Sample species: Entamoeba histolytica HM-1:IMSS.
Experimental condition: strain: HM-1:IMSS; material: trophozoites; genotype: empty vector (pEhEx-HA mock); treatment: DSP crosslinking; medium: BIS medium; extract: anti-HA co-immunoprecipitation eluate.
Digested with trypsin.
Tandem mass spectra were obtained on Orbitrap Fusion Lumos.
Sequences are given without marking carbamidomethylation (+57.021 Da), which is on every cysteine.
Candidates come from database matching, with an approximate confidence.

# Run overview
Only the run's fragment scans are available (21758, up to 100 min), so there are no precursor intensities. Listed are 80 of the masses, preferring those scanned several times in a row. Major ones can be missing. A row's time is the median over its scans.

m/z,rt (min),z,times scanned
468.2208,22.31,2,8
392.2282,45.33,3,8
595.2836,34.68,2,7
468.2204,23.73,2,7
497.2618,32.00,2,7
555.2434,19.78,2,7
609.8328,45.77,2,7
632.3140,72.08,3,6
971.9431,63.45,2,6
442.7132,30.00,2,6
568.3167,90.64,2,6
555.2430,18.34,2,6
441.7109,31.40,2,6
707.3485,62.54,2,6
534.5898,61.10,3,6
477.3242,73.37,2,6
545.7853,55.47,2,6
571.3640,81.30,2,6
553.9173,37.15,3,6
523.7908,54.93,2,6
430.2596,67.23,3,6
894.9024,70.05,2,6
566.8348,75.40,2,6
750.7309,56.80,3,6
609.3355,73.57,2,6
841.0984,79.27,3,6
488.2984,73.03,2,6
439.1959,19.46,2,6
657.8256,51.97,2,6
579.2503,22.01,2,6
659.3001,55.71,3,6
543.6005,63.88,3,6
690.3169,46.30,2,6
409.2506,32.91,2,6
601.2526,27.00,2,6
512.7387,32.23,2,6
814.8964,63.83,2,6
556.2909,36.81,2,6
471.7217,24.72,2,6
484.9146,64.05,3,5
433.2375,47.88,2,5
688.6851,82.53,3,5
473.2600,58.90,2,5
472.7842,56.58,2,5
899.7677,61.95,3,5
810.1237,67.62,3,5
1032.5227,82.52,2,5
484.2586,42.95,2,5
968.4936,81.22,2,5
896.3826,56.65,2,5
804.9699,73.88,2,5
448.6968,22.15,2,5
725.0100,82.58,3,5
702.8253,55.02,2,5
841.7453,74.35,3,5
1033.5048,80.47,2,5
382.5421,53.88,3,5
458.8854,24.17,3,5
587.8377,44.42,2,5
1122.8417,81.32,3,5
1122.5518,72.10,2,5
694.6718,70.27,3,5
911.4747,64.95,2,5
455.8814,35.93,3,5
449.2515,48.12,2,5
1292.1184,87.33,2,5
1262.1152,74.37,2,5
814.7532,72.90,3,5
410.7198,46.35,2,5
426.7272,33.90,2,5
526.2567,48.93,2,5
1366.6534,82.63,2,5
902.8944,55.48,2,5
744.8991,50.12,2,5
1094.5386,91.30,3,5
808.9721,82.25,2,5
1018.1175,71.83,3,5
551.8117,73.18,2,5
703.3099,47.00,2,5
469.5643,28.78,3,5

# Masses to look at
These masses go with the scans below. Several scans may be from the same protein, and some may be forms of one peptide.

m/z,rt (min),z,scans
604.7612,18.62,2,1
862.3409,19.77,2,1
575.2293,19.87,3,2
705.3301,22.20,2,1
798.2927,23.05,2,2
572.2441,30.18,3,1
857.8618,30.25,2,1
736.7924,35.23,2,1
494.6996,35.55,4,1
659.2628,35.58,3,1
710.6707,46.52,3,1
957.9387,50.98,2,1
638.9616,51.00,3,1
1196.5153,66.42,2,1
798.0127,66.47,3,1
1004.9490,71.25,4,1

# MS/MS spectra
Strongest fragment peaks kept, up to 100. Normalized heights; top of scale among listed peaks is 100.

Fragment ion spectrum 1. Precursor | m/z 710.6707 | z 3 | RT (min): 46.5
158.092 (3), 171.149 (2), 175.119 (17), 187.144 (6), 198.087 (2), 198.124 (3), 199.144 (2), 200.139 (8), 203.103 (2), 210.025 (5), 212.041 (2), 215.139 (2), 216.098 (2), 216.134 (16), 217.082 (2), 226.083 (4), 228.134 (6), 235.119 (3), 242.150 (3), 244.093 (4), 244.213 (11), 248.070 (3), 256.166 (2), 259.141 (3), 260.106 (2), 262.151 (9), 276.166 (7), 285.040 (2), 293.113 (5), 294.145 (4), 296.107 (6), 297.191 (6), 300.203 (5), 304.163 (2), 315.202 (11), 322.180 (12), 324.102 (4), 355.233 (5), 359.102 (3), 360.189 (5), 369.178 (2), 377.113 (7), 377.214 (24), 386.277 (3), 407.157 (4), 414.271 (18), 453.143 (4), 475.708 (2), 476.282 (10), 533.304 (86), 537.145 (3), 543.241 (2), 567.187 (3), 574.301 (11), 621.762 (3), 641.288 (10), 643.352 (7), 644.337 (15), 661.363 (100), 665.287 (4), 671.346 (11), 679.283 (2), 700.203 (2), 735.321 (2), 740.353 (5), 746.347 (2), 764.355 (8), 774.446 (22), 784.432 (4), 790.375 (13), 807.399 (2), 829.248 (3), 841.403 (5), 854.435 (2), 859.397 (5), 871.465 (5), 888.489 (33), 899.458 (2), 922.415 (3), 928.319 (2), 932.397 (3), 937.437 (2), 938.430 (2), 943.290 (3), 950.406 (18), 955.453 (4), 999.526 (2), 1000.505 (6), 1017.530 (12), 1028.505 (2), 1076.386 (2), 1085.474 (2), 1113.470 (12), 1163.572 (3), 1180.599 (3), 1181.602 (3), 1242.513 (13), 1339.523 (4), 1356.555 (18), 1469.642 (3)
Call: SKVVCSECYENIQGVTTR 99%
Source protein: EGF-like domain-containing protein (EHI_006980, A0A8U0WPN4)
Fragment assignments: y1-17 at 158.092; int VV-28 at 171.149; y1 at 175.119; b2-18 at 198.124; int VV at 199.144; int NI-28 at 200.139; int TT at 203.103; int EN-28 at 216.098; b2 at 216.134; int SE at 217.082; int EN-18 at 226.083; int NI at 228.134; int IQ at 242.150; int EN at 244.093; int CS at 248.070; y2-17 at 259.141; int VC at 260.106; y2 at 276.166; int YE at 293.113; int CY-28 at 296.107; b3-18 at 297.191; b3 at 315.202; y6-18(2+) at 322.180; int CY at 324.102; int CSE-18 at 359.102; y3-17 at 360.189; int CSE at 377.113; y3 at 377.214; a4 at 386.277; int YEN at 407.157; b4 at 414.271; int ECY at 453.143; b8(2+) at 475.708; y4 at 476.282; y5 at 533.304; int CSEC at 537.145; int CYEN at 567.187; b5 at 574.301; b10(2+) at 621.762; y6-18 at 643.352; y6-17 at 644.337; y6 at 661.363; b12(2+) at 735.321; y7 at 774.446; b7 at 790.375; y8-17 at 871.465; y8 at 888.489; a8 at 922.415; b8-18 at 932.397; b8 at 950.406; y9-18 at 999.526; y9-17 at 1000.505; y9 at 1017.530; a9 at 1085.474; b9 at 1113.470; y10-17 at 1163.572; y10 at 1180.599; y10 13C at 1181.602; b10 at 1242.513; b11-17 at 1339.523; b11 at 1356.555; b12 at 1469.642

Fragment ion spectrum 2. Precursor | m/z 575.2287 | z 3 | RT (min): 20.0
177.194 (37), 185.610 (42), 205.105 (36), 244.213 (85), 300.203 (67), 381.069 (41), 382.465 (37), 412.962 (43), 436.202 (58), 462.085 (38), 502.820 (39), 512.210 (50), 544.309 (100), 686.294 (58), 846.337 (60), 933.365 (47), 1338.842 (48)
Call: KCPASCSSCSYDSSK 90%
Source protein: EGF-like domain-containing protein (EHI_006980, A0A8U0WPN4)
Fragment assignments: y4 at 436.202; y6 at 686.294; y7 at 846.337; y8 at 933.365

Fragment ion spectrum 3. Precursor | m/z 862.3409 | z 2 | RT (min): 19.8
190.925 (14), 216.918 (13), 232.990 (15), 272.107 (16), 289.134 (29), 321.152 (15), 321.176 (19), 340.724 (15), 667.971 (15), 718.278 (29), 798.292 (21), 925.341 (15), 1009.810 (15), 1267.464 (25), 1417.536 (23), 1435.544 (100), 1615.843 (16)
Call: KCPASCSSCSYDSSK 90%
Source protein: EGF-like domain-containing protein (EHI_006980, A0A8U0WPN4)
Fragment assignments: b2-17 at 272.107; b2 at 289.134; y3 at 321.176; y13(2+) at 718.278; y14(2+) at 798.292; y11 at 1267.464; y13-18 at 1417.536; y13 at 1435.544

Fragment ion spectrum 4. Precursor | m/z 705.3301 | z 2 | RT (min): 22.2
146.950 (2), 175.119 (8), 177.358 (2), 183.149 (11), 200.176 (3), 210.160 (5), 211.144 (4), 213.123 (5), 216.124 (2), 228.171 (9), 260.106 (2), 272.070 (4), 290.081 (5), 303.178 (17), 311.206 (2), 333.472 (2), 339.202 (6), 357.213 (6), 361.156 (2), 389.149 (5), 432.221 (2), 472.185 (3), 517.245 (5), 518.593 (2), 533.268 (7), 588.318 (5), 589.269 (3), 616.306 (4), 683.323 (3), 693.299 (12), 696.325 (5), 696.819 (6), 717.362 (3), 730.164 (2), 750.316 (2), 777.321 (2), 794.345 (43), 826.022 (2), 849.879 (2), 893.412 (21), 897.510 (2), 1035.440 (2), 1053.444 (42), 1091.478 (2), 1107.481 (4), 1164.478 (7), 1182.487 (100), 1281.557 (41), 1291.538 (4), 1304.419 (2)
Call: KVECVTCTEQR 99%
Source protein: EGF-like domain-containing protein (EHI_006980, A0A8U0WPN4)
Fragment assignments: y1 at 175.119; a2 at 200.176; b2-18 at 210.160; b2-17 at 211.144; b2 at 228.171; int CV at 260.106; int EC-18 at 272.070; int EC at 290.081; y2 at 303.178; b3-18 at 339.202; b3 at 357.213; int CVT at 361.156; int VEC at 389.149; y3 at 432.221; b4 at 517.245; y4 at 533.268; y5 at 693.299; precursor-18(2+) at 696.325; precursor-17(2+) at 696.819; b6 at 717.362; y6-17 at 777.321; y6 at 794.345; y7 at 893.412; y8-18 at 1035.440; y8 at 1053.444; b9 at 1107.481; y9-18 at 1164.478; y9 at 1182.487; y10 at 1281.557

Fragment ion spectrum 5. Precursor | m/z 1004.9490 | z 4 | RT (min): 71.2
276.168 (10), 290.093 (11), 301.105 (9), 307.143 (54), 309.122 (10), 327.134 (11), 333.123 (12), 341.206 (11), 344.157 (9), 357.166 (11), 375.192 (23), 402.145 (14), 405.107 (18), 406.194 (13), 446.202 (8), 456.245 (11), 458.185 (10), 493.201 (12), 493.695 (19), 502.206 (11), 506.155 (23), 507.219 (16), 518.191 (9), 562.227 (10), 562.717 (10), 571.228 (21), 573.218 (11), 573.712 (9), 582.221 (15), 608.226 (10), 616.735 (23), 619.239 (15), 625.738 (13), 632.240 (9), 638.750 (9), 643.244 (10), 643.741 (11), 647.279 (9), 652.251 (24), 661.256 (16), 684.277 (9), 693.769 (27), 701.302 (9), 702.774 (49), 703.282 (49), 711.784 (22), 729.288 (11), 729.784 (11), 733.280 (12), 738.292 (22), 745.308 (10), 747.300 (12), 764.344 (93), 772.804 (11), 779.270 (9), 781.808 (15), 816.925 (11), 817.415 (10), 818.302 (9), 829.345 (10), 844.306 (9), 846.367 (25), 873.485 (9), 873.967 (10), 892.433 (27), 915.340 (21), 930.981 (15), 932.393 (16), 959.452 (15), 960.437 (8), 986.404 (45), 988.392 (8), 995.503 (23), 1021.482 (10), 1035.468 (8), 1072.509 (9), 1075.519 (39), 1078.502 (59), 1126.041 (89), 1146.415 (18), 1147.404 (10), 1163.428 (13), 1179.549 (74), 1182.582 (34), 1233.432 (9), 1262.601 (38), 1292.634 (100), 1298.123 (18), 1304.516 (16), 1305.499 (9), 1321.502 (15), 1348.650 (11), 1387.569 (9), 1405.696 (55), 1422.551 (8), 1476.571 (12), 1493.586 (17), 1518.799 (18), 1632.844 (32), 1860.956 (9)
Call: QSQYGHCAACSATACITCEDINLILTGEKPCTVCK 99%
Source protein: EGF-like domain-containing protein (EHI_006980, A0A8U0WPN4)
Fragment assignments: y2 at 307.143; int TAC at 333.123; b3 at 344.157; int CED at 405.107; int DINL at 456.245; b9-18(2+) at 493.201; b9-17(2+) at 493.695; b9(2+) at 502.206; int TCED at 506.155; b4 at 507.219; int CEDI at 518.191; b10-18(2+) at 573.218; b10-17(2+) at 573.712; b10(2+) at 582.221; b11-18(2+) at 616.735; b11(2+) at 625.738; b12-18(2+) at 652.251; b12(2+) at 661.256; b6-17 at 684.277; b6 at 701.302; b13-18(2+) at 702.774; b13-18(2+) 13C at 703.282; b13(2+) at 711.784; b14-18(2+) at 738.292; b14(2+) at 747.300; y6 at 764.344; y14(2+) at 816.925; b15-18(2+) at 818.302; b7-17 at 844.306; y7 at 892.433; b8-17 at 915.340; y16(2+) at 930.981; y17(2+) at 995.503; y8 at 1021.482; y18(2+) at 1075.519; y9 at 1078.502; y19(2+) at 1126.041; b10-17 at 1146.415; b10 at 1163.428; y10 at 1179.549; y20(2+) at 1182.582; b11-17 at 1233.432; y21(2+) at 1262.601; y11 at 1292.634; y22(2+) at 1298.123; b12 at 1321.502; y23(2+) at 1348.650; b13 at 1422.551; b14-17 at 1476.571; b14 at 1493.586; y13 at 1518.799; y14 at 1632.844; y16 at 1860.956

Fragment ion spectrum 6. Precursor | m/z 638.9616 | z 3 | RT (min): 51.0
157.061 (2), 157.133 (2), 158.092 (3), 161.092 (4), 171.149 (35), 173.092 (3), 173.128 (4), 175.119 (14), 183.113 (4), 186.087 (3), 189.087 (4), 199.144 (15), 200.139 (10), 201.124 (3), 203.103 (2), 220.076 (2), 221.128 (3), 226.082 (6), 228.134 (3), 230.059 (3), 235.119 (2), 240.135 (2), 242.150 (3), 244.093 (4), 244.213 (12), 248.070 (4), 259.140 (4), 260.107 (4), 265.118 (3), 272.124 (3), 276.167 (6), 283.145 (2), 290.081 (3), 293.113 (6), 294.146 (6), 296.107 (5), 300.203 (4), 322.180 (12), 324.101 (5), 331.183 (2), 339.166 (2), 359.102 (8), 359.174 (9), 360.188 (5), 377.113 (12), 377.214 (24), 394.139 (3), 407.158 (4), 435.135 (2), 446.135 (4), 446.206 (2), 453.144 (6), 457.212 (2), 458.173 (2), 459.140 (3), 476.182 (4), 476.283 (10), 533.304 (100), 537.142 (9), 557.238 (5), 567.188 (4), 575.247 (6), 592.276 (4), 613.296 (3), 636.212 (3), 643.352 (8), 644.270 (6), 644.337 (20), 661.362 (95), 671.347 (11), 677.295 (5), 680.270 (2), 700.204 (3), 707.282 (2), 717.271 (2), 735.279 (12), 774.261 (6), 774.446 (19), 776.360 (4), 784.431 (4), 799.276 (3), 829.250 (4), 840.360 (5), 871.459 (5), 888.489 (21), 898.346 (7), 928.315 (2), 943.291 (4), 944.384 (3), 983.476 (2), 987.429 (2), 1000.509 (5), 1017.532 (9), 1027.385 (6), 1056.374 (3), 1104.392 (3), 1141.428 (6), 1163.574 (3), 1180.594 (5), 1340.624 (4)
Against scan 1, the neutral mass is about 215.13 Da lighter. The peaks in common include scan 1's y3, y4, y5, y6, y7, y8, y9 and y10. Moved by the same mass: scan 1's b4 to 199.144 (b2 here), b5 to 359.174 (b3 here), b7 to 575.247 (b5 here), b8 to 735.279 (b6 here), b9 to 898.346 (b7 here).
Call: VVCSECYENIQGVTTR 99%
Source protein: EGF-like domain-containing protein (EHI_006980, A0A8U0WPN4)
Fragment assignments: y1-17 at 158.092; a2 at 171.149; int VT-28 at 173.128; y1 at 175.119; int VT-18 at 183.113; int QG at 186.087; b2 at 199.144; int NI-28 at 200.139; int VT at 201.124; int TT at 203.103; int CS-28 at 220.076; int EN-18 at 226.082; int NI at 228.134; int CS-18 at 230.059; int IQ at 242.150; int EN at 244.093; int CS at 248.070; y2-17 at 259.140; int VC at 260.107; int YE-28 at 265.118; y2 at 276.167; int EC at 290.081; int YE at 293.113; int CY-28 at 296.107; y6-18(2+) at 322.180; int CY at 324.101; y6(2+) at 331.183; int CSE-18 at 359.102; b3 at 359.174; y3-17 at 360.188; int CSE at 377.113; y3 at 377.214; int YEN at 407.158; int ECY-18 at 435.135; b4 at 446.206; int ECY at 453.144; int VCSE at 476.182; y4 at 476.283; y5 at 533.304; int CSEC at 537.142; b5-18 at 557.238; int CYEN at 567.188; b5 at 575.247; y6-18 at 643.352; y6-17 at 644.337; y6 at 661.362; a6 at 707.282; b6-18 at 717.271; b6 at 735.279; y7 at 774.446; y8-17 at 871.459; y8 at 888.489; b7 at 898.346; y9-17 at 1000.509; y9 at 1017.532; b8 at 1027.385; b9 at 1141.428; y10-17 at 1163.574; y10 at 1180.594; y11 at 1340.624

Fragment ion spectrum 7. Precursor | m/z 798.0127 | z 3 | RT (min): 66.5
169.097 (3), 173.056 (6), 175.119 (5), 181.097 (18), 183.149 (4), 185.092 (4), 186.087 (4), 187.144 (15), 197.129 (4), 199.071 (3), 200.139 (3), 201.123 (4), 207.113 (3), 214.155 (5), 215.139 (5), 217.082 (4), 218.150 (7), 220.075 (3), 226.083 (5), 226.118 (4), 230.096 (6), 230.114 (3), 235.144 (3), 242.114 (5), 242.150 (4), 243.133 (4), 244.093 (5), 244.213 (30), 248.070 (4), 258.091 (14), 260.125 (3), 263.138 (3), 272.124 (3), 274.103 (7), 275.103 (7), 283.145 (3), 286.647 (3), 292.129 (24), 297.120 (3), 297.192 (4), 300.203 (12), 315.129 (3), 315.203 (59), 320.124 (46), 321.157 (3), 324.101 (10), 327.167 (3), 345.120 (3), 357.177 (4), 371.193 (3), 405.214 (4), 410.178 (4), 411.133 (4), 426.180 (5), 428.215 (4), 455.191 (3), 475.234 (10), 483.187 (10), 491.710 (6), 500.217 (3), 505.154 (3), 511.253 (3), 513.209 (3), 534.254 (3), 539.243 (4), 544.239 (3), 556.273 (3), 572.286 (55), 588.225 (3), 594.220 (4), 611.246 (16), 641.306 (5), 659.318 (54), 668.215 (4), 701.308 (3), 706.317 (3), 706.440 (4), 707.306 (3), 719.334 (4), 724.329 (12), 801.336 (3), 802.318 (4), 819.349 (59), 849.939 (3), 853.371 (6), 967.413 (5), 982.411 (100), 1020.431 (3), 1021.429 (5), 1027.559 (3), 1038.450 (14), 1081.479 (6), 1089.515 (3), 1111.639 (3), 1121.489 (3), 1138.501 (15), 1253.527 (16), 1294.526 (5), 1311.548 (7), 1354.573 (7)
Call: DGFYQIENATDGVYCSPCPAK 99%
Source protein: EGF-like domain-containing protein (EHI_006980, A0A8U0WPN4)
Fragment assignments: int PA at 169.097; b2 at 173.056; int SP at 185.092; int NA at 186.087; int TD-18 at 199.071; y2-18 at 200.139; y2-17 at 201.123; int QI-28 at 214.155; int IE-28 at 215.139; int TD at 217.082; y2 at 218.150; int CS-28 at 220.075; int EN-18 at 226.083; int PC-28 at 230.096; int VY-28 at 235.144; int QI at 242.150; int IE at 243.133; int EN at 244.093; int CS at 248.070; int PC at 258.091; int VY at 263.138; int DGV at 272.124; int TDG at 274.103; y5(2+) at 286.647; a3 at 292.129; int ENA-18 at 297.120; y3-18 at 297.192; int ENA at 315.129; y3 at 315.203; b3 at 320.124; y6-18(2+) at 321.157; int YC at 324.101; int CSP at 345.120; int IEN at 357.177; int QIE at 371.193; int YQI at 405.214; y7(2+) at 410.178; int YCS at 411.133; int PCPA at 426.180; int IENA at 428.215; a4 at 455.191; y4 at 475.234; b4 at 483.187; y8(2+) at 491.710; int CSPC at 505.154; int YQIE at 534.254; y5 at 572.286; b5-17 at 594.220; b5 at 611.246; y6-18 at 641.306; y6 at 659.318; b6-18 at 706.317; b6-17 at 707.306; b6 at 724.329; y7-18 at 801.336; y7-17 at 802.318; y7 at 819.349; b7 at 853.371; b8 at 967.413; y8 at 982.411; b9-17 at 1021.429; b9 at 1038.450; y9 at 1081.479; b10-18 at 1121.489; y10 at 1138.501; y11 at 1253.527; b12-17 at 1294.526; b12 at 1311.548; y12 at 1354.573

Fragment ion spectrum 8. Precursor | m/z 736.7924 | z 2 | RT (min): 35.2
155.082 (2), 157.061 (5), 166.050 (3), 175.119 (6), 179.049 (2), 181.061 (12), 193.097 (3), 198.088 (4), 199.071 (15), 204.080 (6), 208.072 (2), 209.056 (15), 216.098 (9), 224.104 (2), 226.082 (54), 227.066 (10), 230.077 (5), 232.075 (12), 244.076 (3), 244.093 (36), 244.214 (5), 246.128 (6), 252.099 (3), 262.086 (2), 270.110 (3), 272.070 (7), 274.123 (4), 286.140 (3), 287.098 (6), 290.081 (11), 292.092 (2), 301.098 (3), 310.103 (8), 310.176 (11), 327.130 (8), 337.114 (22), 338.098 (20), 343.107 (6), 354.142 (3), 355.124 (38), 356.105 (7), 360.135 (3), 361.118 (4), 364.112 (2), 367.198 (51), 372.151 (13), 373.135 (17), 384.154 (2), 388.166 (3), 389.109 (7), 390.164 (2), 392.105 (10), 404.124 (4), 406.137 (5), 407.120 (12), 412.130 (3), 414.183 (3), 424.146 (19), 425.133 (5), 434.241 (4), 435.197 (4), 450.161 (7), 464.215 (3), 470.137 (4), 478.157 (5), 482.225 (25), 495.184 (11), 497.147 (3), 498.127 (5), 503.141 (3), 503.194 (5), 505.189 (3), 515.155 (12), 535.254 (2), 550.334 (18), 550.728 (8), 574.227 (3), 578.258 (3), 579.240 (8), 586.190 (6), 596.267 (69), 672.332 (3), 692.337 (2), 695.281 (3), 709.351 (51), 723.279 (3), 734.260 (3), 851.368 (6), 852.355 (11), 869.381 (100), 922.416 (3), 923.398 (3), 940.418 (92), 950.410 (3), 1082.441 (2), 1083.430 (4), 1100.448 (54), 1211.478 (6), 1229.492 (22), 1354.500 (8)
Call: ENECACINDGYK 99%
Source protein: EGF-like domain-containing protein (EHI_006980, A0A8U0WPN4)
Fragment assignments: int CA-28 at 204.080; a2 at 216.098; b2-18 at 226.082; b2-17 at 227.066; int ND at 230.077; int CA at 232.075; b2 at 244.093; int CI-28 at 246.128; int EC-28 at 262.086; int EC-18 at 272.070; int CI at 274.123; int NDG at 287.098; int EC at 290.081; y2 at 310.176; int ECA-18 at 343.107; b3-18 at 355.124; b3-17 at 356.105; int ECA at 361.118; y3 at 367.198; b3 at 373.135; int CIN at 388.166; int CAC at 392.105; int NEC at 404.124; y7(2+) at 435.197; int NDGY at 450.161; y4-18 at 464.215; y4 at 482.225; int CIND at 503.194; int CACI at 505.189; b4-18 at 515.155; y9(2+) at 550.728; y5-18 at 578.258; y5-17 at 579.240; b5-18 at 586.190; y5 at 596.267; y6 at 709.351; y7-18 at 851.368; y7-17 at 852.355; y7 at 869.381; y8-18 at 922.416; y8-17 at 923.398; y8 at 940.418; y9-18 at 1082.441; y9-17 at 1083.430; y9 at 1100.448; y10-18 at 1211.478; y10 at 1229.492

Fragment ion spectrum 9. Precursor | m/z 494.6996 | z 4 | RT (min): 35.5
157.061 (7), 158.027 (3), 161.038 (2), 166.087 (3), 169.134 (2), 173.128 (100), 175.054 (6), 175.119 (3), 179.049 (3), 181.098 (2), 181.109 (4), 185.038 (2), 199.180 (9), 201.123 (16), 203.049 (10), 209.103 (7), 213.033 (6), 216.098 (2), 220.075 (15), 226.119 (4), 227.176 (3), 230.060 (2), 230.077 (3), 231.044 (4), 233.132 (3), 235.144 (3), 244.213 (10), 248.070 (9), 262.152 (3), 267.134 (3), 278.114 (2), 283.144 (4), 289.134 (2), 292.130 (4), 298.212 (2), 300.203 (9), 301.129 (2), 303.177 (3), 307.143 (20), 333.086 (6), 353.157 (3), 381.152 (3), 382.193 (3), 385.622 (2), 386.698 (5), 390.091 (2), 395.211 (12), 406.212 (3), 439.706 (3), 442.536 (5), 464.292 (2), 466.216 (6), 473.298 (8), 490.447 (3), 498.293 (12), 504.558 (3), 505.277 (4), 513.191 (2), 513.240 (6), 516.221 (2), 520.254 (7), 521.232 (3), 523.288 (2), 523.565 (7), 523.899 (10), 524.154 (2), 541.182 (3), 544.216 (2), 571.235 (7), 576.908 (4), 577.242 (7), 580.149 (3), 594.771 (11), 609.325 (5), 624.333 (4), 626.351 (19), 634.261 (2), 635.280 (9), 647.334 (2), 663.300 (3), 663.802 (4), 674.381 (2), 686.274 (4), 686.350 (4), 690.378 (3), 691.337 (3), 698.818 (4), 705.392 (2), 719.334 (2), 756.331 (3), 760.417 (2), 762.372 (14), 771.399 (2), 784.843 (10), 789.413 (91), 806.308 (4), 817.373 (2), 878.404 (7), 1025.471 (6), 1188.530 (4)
Call: CSCGDAHYFDKDNVCK 99%
Source protein: EGF-like domain-containing protein (EHI_006980, A0A8U0WPN4)
Fragment assignments: a2 at 220.075; b2-18 at 230.060; b2 at 248.070; y2-18 at 289.134; y2 at 307.143; int CGD at 333.086; int GDAH at 381.152; y6(2+) at 382.193; b7-18(2+) at 385.622; b3-18 at 390.091; y3 at 406.212; y7(2+) at 439.706; y10(3+) at 442.536; y11(3+) at 466.216; precursor-17(4+) at 490.447; y12(3+) at 504.558; y8(2+) at 513.240; y4 at 520.254; y13(3+) at 523.565; y13(3+) 13C at 523.899; y14(3+) at 576.908; y14(3+) 13C at 577.242; b5 at 580.149; y9(2+) at 594.771; y5 at 635.280; y10(2+) at 663.300; y10(2+) 13C at 663.802; y11(2+) at 698.818; y12(2+) at 756.331; y13(2+) at 784.843; y7 at 878.404; y8 at 1025.471; y9 at 1188.530

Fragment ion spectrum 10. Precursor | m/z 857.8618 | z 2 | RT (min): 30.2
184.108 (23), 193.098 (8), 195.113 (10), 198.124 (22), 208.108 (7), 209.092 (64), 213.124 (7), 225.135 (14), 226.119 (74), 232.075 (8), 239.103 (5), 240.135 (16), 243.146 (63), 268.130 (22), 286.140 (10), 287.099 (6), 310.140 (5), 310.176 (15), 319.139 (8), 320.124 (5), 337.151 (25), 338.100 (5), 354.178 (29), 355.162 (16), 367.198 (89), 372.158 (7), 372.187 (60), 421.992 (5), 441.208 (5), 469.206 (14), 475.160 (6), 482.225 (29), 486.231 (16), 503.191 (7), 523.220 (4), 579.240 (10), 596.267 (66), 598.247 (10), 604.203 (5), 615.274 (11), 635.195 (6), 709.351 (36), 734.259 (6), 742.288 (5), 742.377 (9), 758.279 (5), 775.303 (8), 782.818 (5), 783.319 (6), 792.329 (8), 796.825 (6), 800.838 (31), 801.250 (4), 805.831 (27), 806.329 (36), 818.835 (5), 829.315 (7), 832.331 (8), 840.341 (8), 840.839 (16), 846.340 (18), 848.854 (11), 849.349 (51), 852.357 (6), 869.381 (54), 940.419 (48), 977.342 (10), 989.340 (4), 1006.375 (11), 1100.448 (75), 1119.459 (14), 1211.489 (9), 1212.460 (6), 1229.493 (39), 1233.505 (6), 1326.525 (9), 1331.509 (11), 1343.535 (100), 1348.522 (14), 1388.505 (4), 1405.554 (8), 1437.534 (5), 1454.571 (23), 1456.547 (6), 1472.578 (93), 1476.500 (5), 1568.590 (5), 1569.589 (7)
Against scan 8, the neutral mass is about 242.14 Da heavier. Shared peaks include that scan's y3, y4, y5, y6, y7, y8, y9 and y10. Shifted by that mass: scan 8's b2 to 486.231 (b4 here), b3 to 615.274 (b5 here).
Call: NKENECACINDGYK 99%
Source protein: EGF-like domain-containing protein (EHI_006980, A0A8U0WPN4)
Fragment assignments: b2-18 at 225.135; b2-17 at 226.119; int CA at 232.075; b2 at 243.146; int NDG at 287.099; y2 at 310.176; b3-18 at 354.178; b3-17 at 355.162; y3 at 367.198; b3 at 372.187; b4-17 at 469.206; int NECA at 475.160; y4 at 482.225; b4 at 486.231; int CIND at 503.191; y5-17 at 579.240; y5 at 596.267; b5-17 at 598.247; b5 at 615.274; y6 at 709.351; b6-17 at 758.279; b6 at 775.303; y13-17(2+) at 792.329; y13(2+) at 800.838; b7-17 at 829.315; b7 at 846.340; precursor-18(2+) at 848.854; precursor-17(2+) at 849.349; y7-17 at 852.357; y7 at 869.381; y8 at 940.419; b8-17 at 989.340; b8 at 1006.375; y9 at 1100.448; b9 at 1119.459; y10-18 at 1211.489; y10-17 at 1212.460; y10 at 1229.493; b10 at 1233.505; b11-17 at 1331.509; y11 at 1343.535; b11 at 1348.522; b12 at 1405.554; y12-18 at 1454.571; y12 at 1472.578

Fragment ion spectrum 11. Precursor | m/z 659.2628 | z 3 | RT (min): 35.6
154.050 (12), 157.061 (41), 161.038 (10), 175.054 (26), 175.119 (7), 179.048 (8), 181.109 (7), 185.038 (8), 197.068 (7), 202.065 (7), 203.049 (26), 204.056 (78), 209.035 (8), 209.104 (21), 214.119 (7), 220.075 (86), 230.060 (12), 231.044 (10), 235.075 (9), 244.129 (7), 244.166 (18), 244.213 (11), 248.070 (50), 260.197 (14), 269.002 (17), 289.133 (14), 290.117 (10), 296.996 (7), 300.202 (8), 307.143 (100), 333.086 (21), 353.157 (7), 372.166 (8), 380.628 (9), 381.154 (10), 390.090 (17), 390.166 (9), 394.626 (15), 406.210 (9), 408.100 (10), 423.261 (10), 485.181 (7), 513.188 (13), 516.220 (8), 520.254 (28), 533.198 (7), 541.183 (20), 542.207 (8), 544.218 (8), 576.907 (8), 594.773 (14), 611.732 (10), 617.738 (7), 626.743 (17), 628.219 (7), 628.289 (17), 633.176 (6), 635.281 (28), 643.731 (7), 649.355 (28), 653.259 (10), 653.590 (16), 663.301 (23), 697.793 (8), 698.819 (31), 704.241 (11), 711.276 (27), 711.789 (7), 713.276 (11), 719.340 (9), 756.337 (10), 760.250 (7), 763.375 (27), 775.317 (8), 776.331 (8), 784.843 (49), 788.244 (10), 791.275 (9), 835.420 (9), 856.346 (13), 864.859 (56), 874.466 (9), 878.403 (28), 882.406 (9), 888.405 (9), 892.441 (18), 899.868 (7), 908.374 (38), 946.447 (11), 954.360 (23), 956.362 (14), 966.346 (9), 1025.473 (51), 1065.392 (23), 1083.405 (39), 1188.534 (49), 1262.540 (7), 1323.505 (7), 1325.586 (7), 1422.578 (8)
The same neutral mass as scan 9, in a different charge state and at about the same time. Shared peaks include that scan's y8, y9, y9(2+), y10(2+), y11(2+), y12(2+), y13(2+) and y14(3+).
Call: CSCGDAHYFDKDNVCK 99%
Source protein: EGF-like domain-containing protein (EHI_006980, A0A8U0WPN4)
Fragment assignments: int AH-28 at 181.109; int AH at 209.104; int NV at 214.119; a2 at 220.075; b2-18 at 230.060; int DK at 244.129; b2 at 248.070; y2-18 at 289.133; y2-17 at 290.117; y2 at 307.143; int CGD at 333.086; int AHY at 372.166; int GDAH at 381.154; b3-18 at 390.090; b7(2+) at 394.626; y3 at 406.210; b3 at 408.100; y4 at 520.254; y14(3+) at 576.907; y9(2+) at 594.773; b6-18 at 633.176; y5 at 635.281; precursor-18(3+) at 653.259; precursor-17(3+) at 653.590; y10(2+) at 663.301; y11(2+) at 698.819; y12(2+) at 756.337; a7 at 760.250; y6 at 763.375; y13-17(2+) at 776.331; y13(2+) at 784.843; b7 at 788.244; y14-17(2+) at 856.346; y14(2+) at 864.859; y7 at 878.403; y15-17(2+) at 899.868; y15(2+) at 908.374; y8 at 1025.473; y9 at 1188.534; y10 at 1325.586

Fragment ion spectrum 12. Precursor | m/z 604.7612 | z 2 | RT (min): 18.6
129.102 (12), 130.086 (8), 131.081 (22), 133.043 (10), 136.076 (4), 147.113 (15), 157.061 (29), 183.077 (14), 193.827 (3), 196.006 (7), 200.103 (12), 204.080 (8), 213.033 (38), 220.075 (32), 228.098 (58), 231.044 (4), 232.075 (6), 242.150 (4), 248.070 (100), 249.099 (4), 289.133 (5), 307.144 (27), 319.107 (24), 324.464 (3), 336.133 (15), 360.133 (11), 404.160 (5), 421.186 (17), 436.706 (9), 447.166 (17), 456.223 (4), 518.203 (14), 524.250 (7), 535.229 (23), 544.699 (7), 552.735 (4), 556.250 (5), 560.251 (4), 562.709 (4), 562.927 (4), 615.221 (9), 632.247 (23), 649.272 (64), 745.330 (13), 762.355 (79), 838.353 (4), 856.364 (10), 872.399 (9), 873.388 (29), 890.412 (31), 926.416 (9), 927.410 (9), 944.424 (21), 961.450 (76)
Call: SCAQLNNNCK 99%
Source protein: EGF-like domain-containing protein (EHI_006980, A0A8U0WPN4)
Fragment assignments: y1-18 at 129.102; y1-17 at 130.086; Imm-C(cam) at 133.043; y1 at 147.113; int AQ at 200.103; int CA-28 at 204.080; a2 at 220.075; int CA at 232.075; int QL at 242.150; b2 at 248.070; y2-18 at 289.133; y2 at 307.144; b3 at 319.107; int CAQ at 360.133; y3-17 at 404.160; y3 at 421.186; b4 at 447.166; int LNNN at 456.223; y4-17 at 518.203; y4 at 535.229; y9-17(2+) at 552.735; b5 at 560.251; y5-17 at 632.247; y5 at 649.272; y6-17 at 745.330; y6 at 762.355; y7-17 at 873.388; y7 at 890.412; y8-17 at 944.424; y8 at 961.450

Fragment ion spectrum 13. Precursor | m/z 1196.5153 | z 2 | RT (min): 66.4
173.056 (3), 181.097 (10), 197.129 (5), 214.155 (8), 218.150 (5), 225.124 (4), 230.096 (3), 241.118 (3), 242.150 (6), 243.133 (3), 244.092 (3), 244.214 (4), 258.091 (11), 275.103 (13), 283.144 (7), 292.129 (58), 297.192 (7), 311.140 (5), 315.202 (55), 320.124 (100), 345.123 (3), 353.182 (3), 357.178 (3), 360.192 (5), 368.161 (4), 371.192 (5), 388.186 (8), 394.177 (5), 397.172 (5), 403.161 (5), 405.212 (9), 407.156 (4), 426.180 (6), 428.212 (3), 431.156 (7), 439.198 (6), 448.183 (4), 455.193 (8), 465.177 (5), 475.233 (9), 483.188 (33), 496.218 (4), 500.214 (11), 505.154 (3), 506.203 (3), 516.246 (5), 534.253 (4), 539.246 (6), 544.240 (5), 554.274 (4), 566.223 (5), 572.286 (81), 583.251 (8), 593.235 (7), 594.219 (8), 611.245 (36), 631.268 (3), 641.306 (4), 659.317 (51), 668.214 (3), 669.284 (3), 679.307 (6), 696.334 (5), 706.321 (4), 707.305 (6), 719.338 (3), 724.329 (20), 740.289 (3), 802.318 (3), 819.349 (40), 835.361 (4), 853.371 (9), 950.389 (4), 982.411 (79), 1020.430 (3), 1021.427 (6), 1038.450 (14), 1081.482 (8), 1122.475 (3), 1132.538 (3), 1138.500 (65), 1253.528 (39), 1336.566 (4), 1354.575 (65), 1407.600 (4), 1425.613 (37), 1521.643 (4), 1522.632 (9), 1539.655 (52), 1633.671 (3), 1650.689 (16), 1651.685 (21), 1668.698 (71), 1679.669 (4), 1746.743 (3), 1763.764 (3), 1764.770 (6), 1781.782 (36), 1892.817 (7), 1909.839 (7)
The same neutral mass as scan 7, at another charge and at about the same time. The peaks in common include scan 7's y5, y6, y7, y8, y9, y10, y11 and y12.
Call: DGFYQIENATDGVYCSPCPAK 99%
Source protein: EGF-like domain-containing protein (EHI_006980, A0A8U0WPN4)
Fragment assignments: b2 at 173.056; int QI-28 at 214.155; y2 at 218.150; int IE-18 at 225.124; int PC-28 at 230.096; int QI at 242.150; int IE at 243.133; int EN at 244.092; int PC at 258.091; int FY-28 at 283.144; a3 at 292.129; y3-18 at 297.192; int FY at 311.140; y3 at 315.202; b3 at 320.124; int CSP at 345.123; int QIE-18 at 353.182; int IEN at 357.178; int GFY at 368.161; int QIE at 371.192; int YQI at 405.212; int PCPA at 426.180; int IENA at 428.212; int FYQ at 439.198; a4 at 455.193; b4-18 at 465.177; y4 at 475.233; b4 at 483.188; int GFYQ at 496.218; int CSPC at 505.154; int YQIE at 534.253; y5 at 572.286; a5 at 583.251; b5-18 at 593.235; b5-17 at 594.219; b5 at 611.245; y6-18 at 641.306; y6 at 659.317; y12-17(2+) at 669.284; a6 at 696.334; b6-18 at 706.321; b6-17 at 707.305; b6 at 724.329; y7-17 at 802.318; y7 at 819.349; b7-18 at 835.361; b7 at 853.371; b8-17 at 950.389; y8 at 982.411; b9-17 at 1021.427; b9 at 1038.450; y9 at 1081.482; b10-17 at 1122.475; y10 at 1138.500; y11 at 1253.528; y12-18 at 1336.566; y12 at 1354.575; y13-18 at 1407.600; y13 at 1425.613; y14-18 at 1521.643; y14-17 at 1522.632; y14 at 1539.655; y15-18 at 1650.689; y15-17 at 1651.685; y15 at 1668.698; y16-18 at 1763.764; y16-17 at 1764.770; y16 at 1781.782; y17-17 at 1892.817; y17 at 1909.839

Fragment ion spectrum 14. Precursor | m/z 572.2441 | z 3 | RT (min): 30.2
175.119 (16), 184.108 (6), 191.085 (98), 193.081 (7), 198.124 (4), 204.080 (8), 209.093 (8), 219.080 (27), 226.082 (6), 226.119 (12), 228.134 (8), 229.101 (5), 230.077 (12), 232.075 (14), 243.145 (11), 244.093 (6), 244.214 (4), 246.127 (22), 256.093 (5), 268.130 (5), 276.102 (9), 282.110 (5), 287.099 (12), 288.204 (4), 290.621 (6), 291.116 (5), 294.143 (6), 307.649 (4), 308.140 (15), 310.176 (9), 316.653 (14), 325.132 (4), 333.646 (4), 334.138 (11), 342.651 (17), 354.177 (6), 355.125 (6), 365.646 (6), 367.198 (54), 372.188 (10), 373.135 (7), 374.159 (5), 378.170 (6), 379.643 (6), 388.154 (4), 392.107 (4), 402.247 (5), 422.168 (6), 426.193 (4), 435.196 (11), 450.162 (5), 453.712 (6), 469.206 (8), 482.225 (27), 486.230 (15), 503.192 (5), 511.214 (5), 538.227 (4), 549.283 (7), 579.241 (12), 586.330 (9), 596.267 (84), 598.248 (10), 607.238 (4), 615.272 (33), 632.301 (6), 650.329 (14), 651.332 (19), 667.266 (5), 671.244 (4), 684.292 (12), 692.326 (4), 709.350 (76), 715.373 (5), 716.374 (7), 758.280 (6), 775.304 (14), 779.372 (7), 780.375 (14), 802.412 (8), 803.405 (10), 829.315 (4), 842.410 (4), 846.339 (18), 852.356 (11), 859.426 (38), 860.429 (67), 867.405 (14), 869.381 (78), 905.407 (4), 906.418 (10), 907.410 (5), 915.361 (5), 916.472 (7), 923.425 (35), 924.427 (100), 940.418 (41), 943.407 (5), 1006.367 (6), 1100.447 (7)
The same neutral mass as scan 10, in a different charge state and at about the same time. Shared peaks include scan 10's y2, y3, y4, y5, y6, y7, y8 and y9.
Call: NKENECACINDGYK 99%
Source protein: EGF-like domain-containing protein (EHI_006980, A0A8U0WPN4)
Fragment assignments: int CA-28 at 204.080; int EN-18 at 226.082; b2-17 at 226.119; int IN at 228.134; int ND at 230.077; int CA at 232.075; b2 at 243.145; int EN at 244.093; int NDG at 287.099; b5(2+) at 308.140; y2 at 310.176; b3-18 at 354.177; int ENE-18 at 355.125; y3 at 367.198; b3 at 372.188; int ENE at 373.135; b6-17(2+) at 379.643; b6(2+) at 388.154; int CAC at 392.107; y7-18(2+) at 426.193; y7(2+) at 435.196; int NDGY at 450.162; b4-17 at 469.206; y4 at 482.225; b4 at 486.230; int CIND at 503.192; y5-17 at 579.241; y5 at 596.267; b5-17 at 598.248; b5 at 615.272; y6-17 at 692.326; y6 at 709.350; b6-17 at 758.280; b6 at 775.304; b7-17 at 829.315; b7 at 846.339; y7-17 at 852.356; y7 at 869.381; y8 at 940.418; b8 at 1006.367; y9 at 1100.447
Probably co-isolated: SMGSETM[Oxidation]NIR (2+, m/z 571.25): y1 at 175.119; b2 at 219.080; b3 at 276.102; y2 at 288.204; y3 at 402.247; y4 at 549.283; y5 at 650.329; y6 at 779.372; y8 at 923.425

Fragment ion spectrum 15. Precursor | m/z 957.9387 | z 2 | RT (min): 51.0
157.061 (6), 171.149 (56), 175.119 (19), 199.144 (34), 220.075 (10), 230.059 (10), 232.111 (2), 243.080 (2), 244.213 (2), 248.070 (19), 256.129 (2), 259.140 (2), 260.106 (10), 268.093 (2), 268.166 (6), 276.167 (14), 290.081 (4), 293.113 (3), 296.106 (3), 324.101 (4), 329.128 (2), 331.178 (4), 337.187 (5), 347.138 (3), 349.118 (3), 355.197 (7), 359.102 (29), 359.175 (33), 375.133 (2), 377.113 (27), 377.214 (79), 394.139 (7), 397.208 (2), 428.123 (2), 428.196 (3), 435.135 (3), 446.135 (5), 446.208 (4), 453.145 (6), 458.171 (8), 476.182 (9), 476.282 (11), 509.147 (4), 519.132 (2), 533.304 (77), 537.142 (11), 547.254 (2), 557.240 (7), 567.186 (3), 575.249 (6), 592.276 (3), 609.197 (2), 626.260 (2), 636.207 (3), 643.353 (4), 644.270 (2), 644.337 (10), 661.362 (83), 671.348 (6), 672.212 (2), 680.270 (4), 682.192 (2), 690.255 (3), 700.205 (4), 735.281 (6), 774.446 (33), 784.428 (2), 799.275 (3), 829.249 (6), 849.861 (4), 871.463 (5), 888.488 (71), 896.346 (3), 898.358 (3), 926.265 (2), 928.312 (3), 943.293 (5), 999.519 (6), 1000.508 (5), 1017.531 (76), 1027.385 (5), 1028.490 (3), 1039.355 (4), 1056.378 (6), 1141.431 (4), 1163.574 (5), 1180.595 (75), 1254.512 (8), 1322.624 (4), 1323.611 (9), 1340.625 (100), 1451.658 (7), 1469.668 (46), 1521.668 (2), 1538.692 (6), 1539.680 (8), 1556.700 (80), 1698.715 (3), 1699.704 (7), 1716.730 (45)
The same neutral mass as scan 6, in a different charge state and at about the same time. The peaks in common include scan 6's y4, y5, y6, y7, y8, y9, y10 and y11.
Call: VVCSECYENIQGVTTR 99%
Source protein: EGF-like domain-containing protein (EHI_006980, A0A8U0WPN4)
Fragment assignments: a2 at 171.149; y1 at 175.119; b2 at 199.144; int CS-28 at 220.075; int CS-18 at 230.059; int VC-28 at 232.111; int CS at 248.070; y2-17 at 259.140; int VC at 260.106; y2 at 276.167; int EC at 290.081; int YE at 293.113; int CY-28 at 296.106; int CY at 324.101; int VCS-18 at 329.128; a3 at 331.178; int VCS at 347.138; int CSE-18 at 359.102; b3 at 359.175; int CSE at 377.113; y3 at 377.214; b4-18 at 428.196; int ECY-18 at 435.135; b4 at 446.208; int ECY at 453.145; int VCSE at 476.182; y4 at 476.282; y5 at 533.304; int CSEC at 537.142; a5 at 547.254; b5-18 at 557.240; int CYEN at 567.186; b5 at 575.249; y6-18 at 643.353; y6-17 at 644.337; y6 at 661.362; b6 at 735.281; y7 at 774.446; y14-18(2+) at 849.861; y8-17 at 871.463; y8 at 888.488; y9-18 at 999.519; y9-17 at 1000.508; y9 at 1017.531; b8 at 1027.385; b9 at 1141.431; y10-17 at 1163.574; y10 at 1180.595; b10 at 1254.512; y11-18 at 1322.624; y11 at 1340.625; y12-18 at 1451.658; y12 at 1469.668; y13-17 at 1539.680; y13 at 1556.700; y14-18 at 1698.715; y14-17 at 1699.704; y14 at 1716.730

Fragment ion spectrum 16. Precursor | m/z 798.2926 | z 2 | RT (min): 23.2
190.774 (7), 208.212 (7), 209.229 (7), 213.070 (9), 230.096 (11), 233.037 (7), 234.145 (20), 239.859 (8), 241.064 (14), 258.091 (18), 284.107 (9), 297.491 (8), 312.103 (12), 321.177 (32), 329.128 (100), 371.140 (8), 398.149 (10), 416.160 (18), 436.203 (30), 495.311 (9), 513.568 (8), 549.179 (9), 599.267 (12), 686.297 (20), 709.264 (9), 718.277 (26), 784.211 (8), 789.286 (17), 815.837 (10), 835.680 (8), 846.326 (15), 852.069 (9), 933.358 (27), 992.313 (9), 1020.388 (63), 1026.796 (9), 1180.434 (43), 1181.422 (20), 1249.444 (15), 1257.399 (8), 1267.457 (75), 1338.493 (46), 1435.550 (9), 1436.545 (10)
Against scan 2, this peptide measures about 128.09 Da lighter. Shared peaks include scan 2's y4, y6, y7 and y8.
Call: CPASCSSCSYDSSK 99%
Source protein: EGF-like domain-containing protein (EHI_006980, A0A8U0WPN4)
Fragment assignments: a2 at 230.096; y2 at 234.145; b2 at 258.091; y3 at 321.177; b3 at 329.128; b4-18 at 398.149; b4 at 416.160; y4 at 436.203; y5 at 599.267; y6 at 686.297; y13-18(2+) at 709.264; y13(2+) at 718.277; precursor-18(2+) at 789.286; y7 at 846.326; y8 at 933.358; y9 at 1020.388; y10 at 1180.434; y11-18 at 1249.444; b11-18 at 1257.399; y11 at 1267.457; y12 at 1338.493; y13 at 1435.550; y13 13C at 1436.545

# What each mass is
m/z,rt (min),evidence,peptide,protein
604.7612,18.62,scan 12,SCAQLNNNCK,EGF-like domain-containing protein (A0A8U0WPN4)
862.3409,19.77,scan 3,KCPASCSSCSYDSSK,EGF-like domain-containing protein (A0A8U0WPN4)
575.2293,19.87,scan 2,KCPASCSSCSYDSSK,EGF-like domain-containing protein (A0A8U0WPN4)
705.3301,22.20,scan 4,KVECVTCTEQR,EGF-like domain-containing protein (A0A8U0WPN4)
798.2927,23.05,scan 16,CPASCSSCSYDSSK,EGF-like domain-containing protein (A0A8U0WPN4)
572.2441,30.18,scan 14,NKENECACINDGYK,EGF-like domain-containing protein (A0A8U0WPN4)
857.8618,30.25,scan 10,NKENECACINDGYK,EGF-like domain-containing protein (A0A8U0WPN4)
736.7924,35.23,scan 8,ENECACINDGYK,EGF-like domain-containing protein (A0A8U0WPN4)
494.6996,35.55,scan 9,CSCGDAHYFDKDNVCK,EGF-like domain-containing protein (A0A8U0WPN4)
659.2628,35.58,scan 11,CSCGDAHYFDKDNVCK,EGF-like domain-containing protein (A0A8U0WPN4)
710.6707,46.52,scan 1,SKVVCSECYENIQGVTTR,EGF-like domain-containing protein (A0A8U0WPN4)
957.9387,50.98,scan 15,VVCSECYENIQGVTTR,EGF-like domain-containing protein (A0A8U0WPN4)
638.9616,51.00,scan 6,VVCSECYENIQGVTTR,EGF-like domain-containing protein (A0A8U0WPN4)
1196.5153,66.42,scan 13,DGFYQIENATDGVYCSPCPAK,EGF-like domain-containing protein (A0A8U0WPN4)
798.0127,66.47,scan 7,DGFYQIENATDGVYCSPCPAK,EGF-like domain-containing protein (A0A8U0WPN4)
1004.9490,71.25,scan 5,QSQYGHCAACSATACITCEDINLILTGEKPCTVCK,EGF-like domain-containing protein (A0A8U0WPN4)

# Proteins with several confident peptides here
- Scans 1, 2, 3, 4, 5, 6, 7, 8, 9, 10, 11, 12, 13, 14, 15 and 16: 11 peptides of EGF-like domain-containing protein (EHI_006980, A0A8U0WPN4). These scans cover residues 540-602, 613-622, 675-730 and 742-752 of its 1101 residues.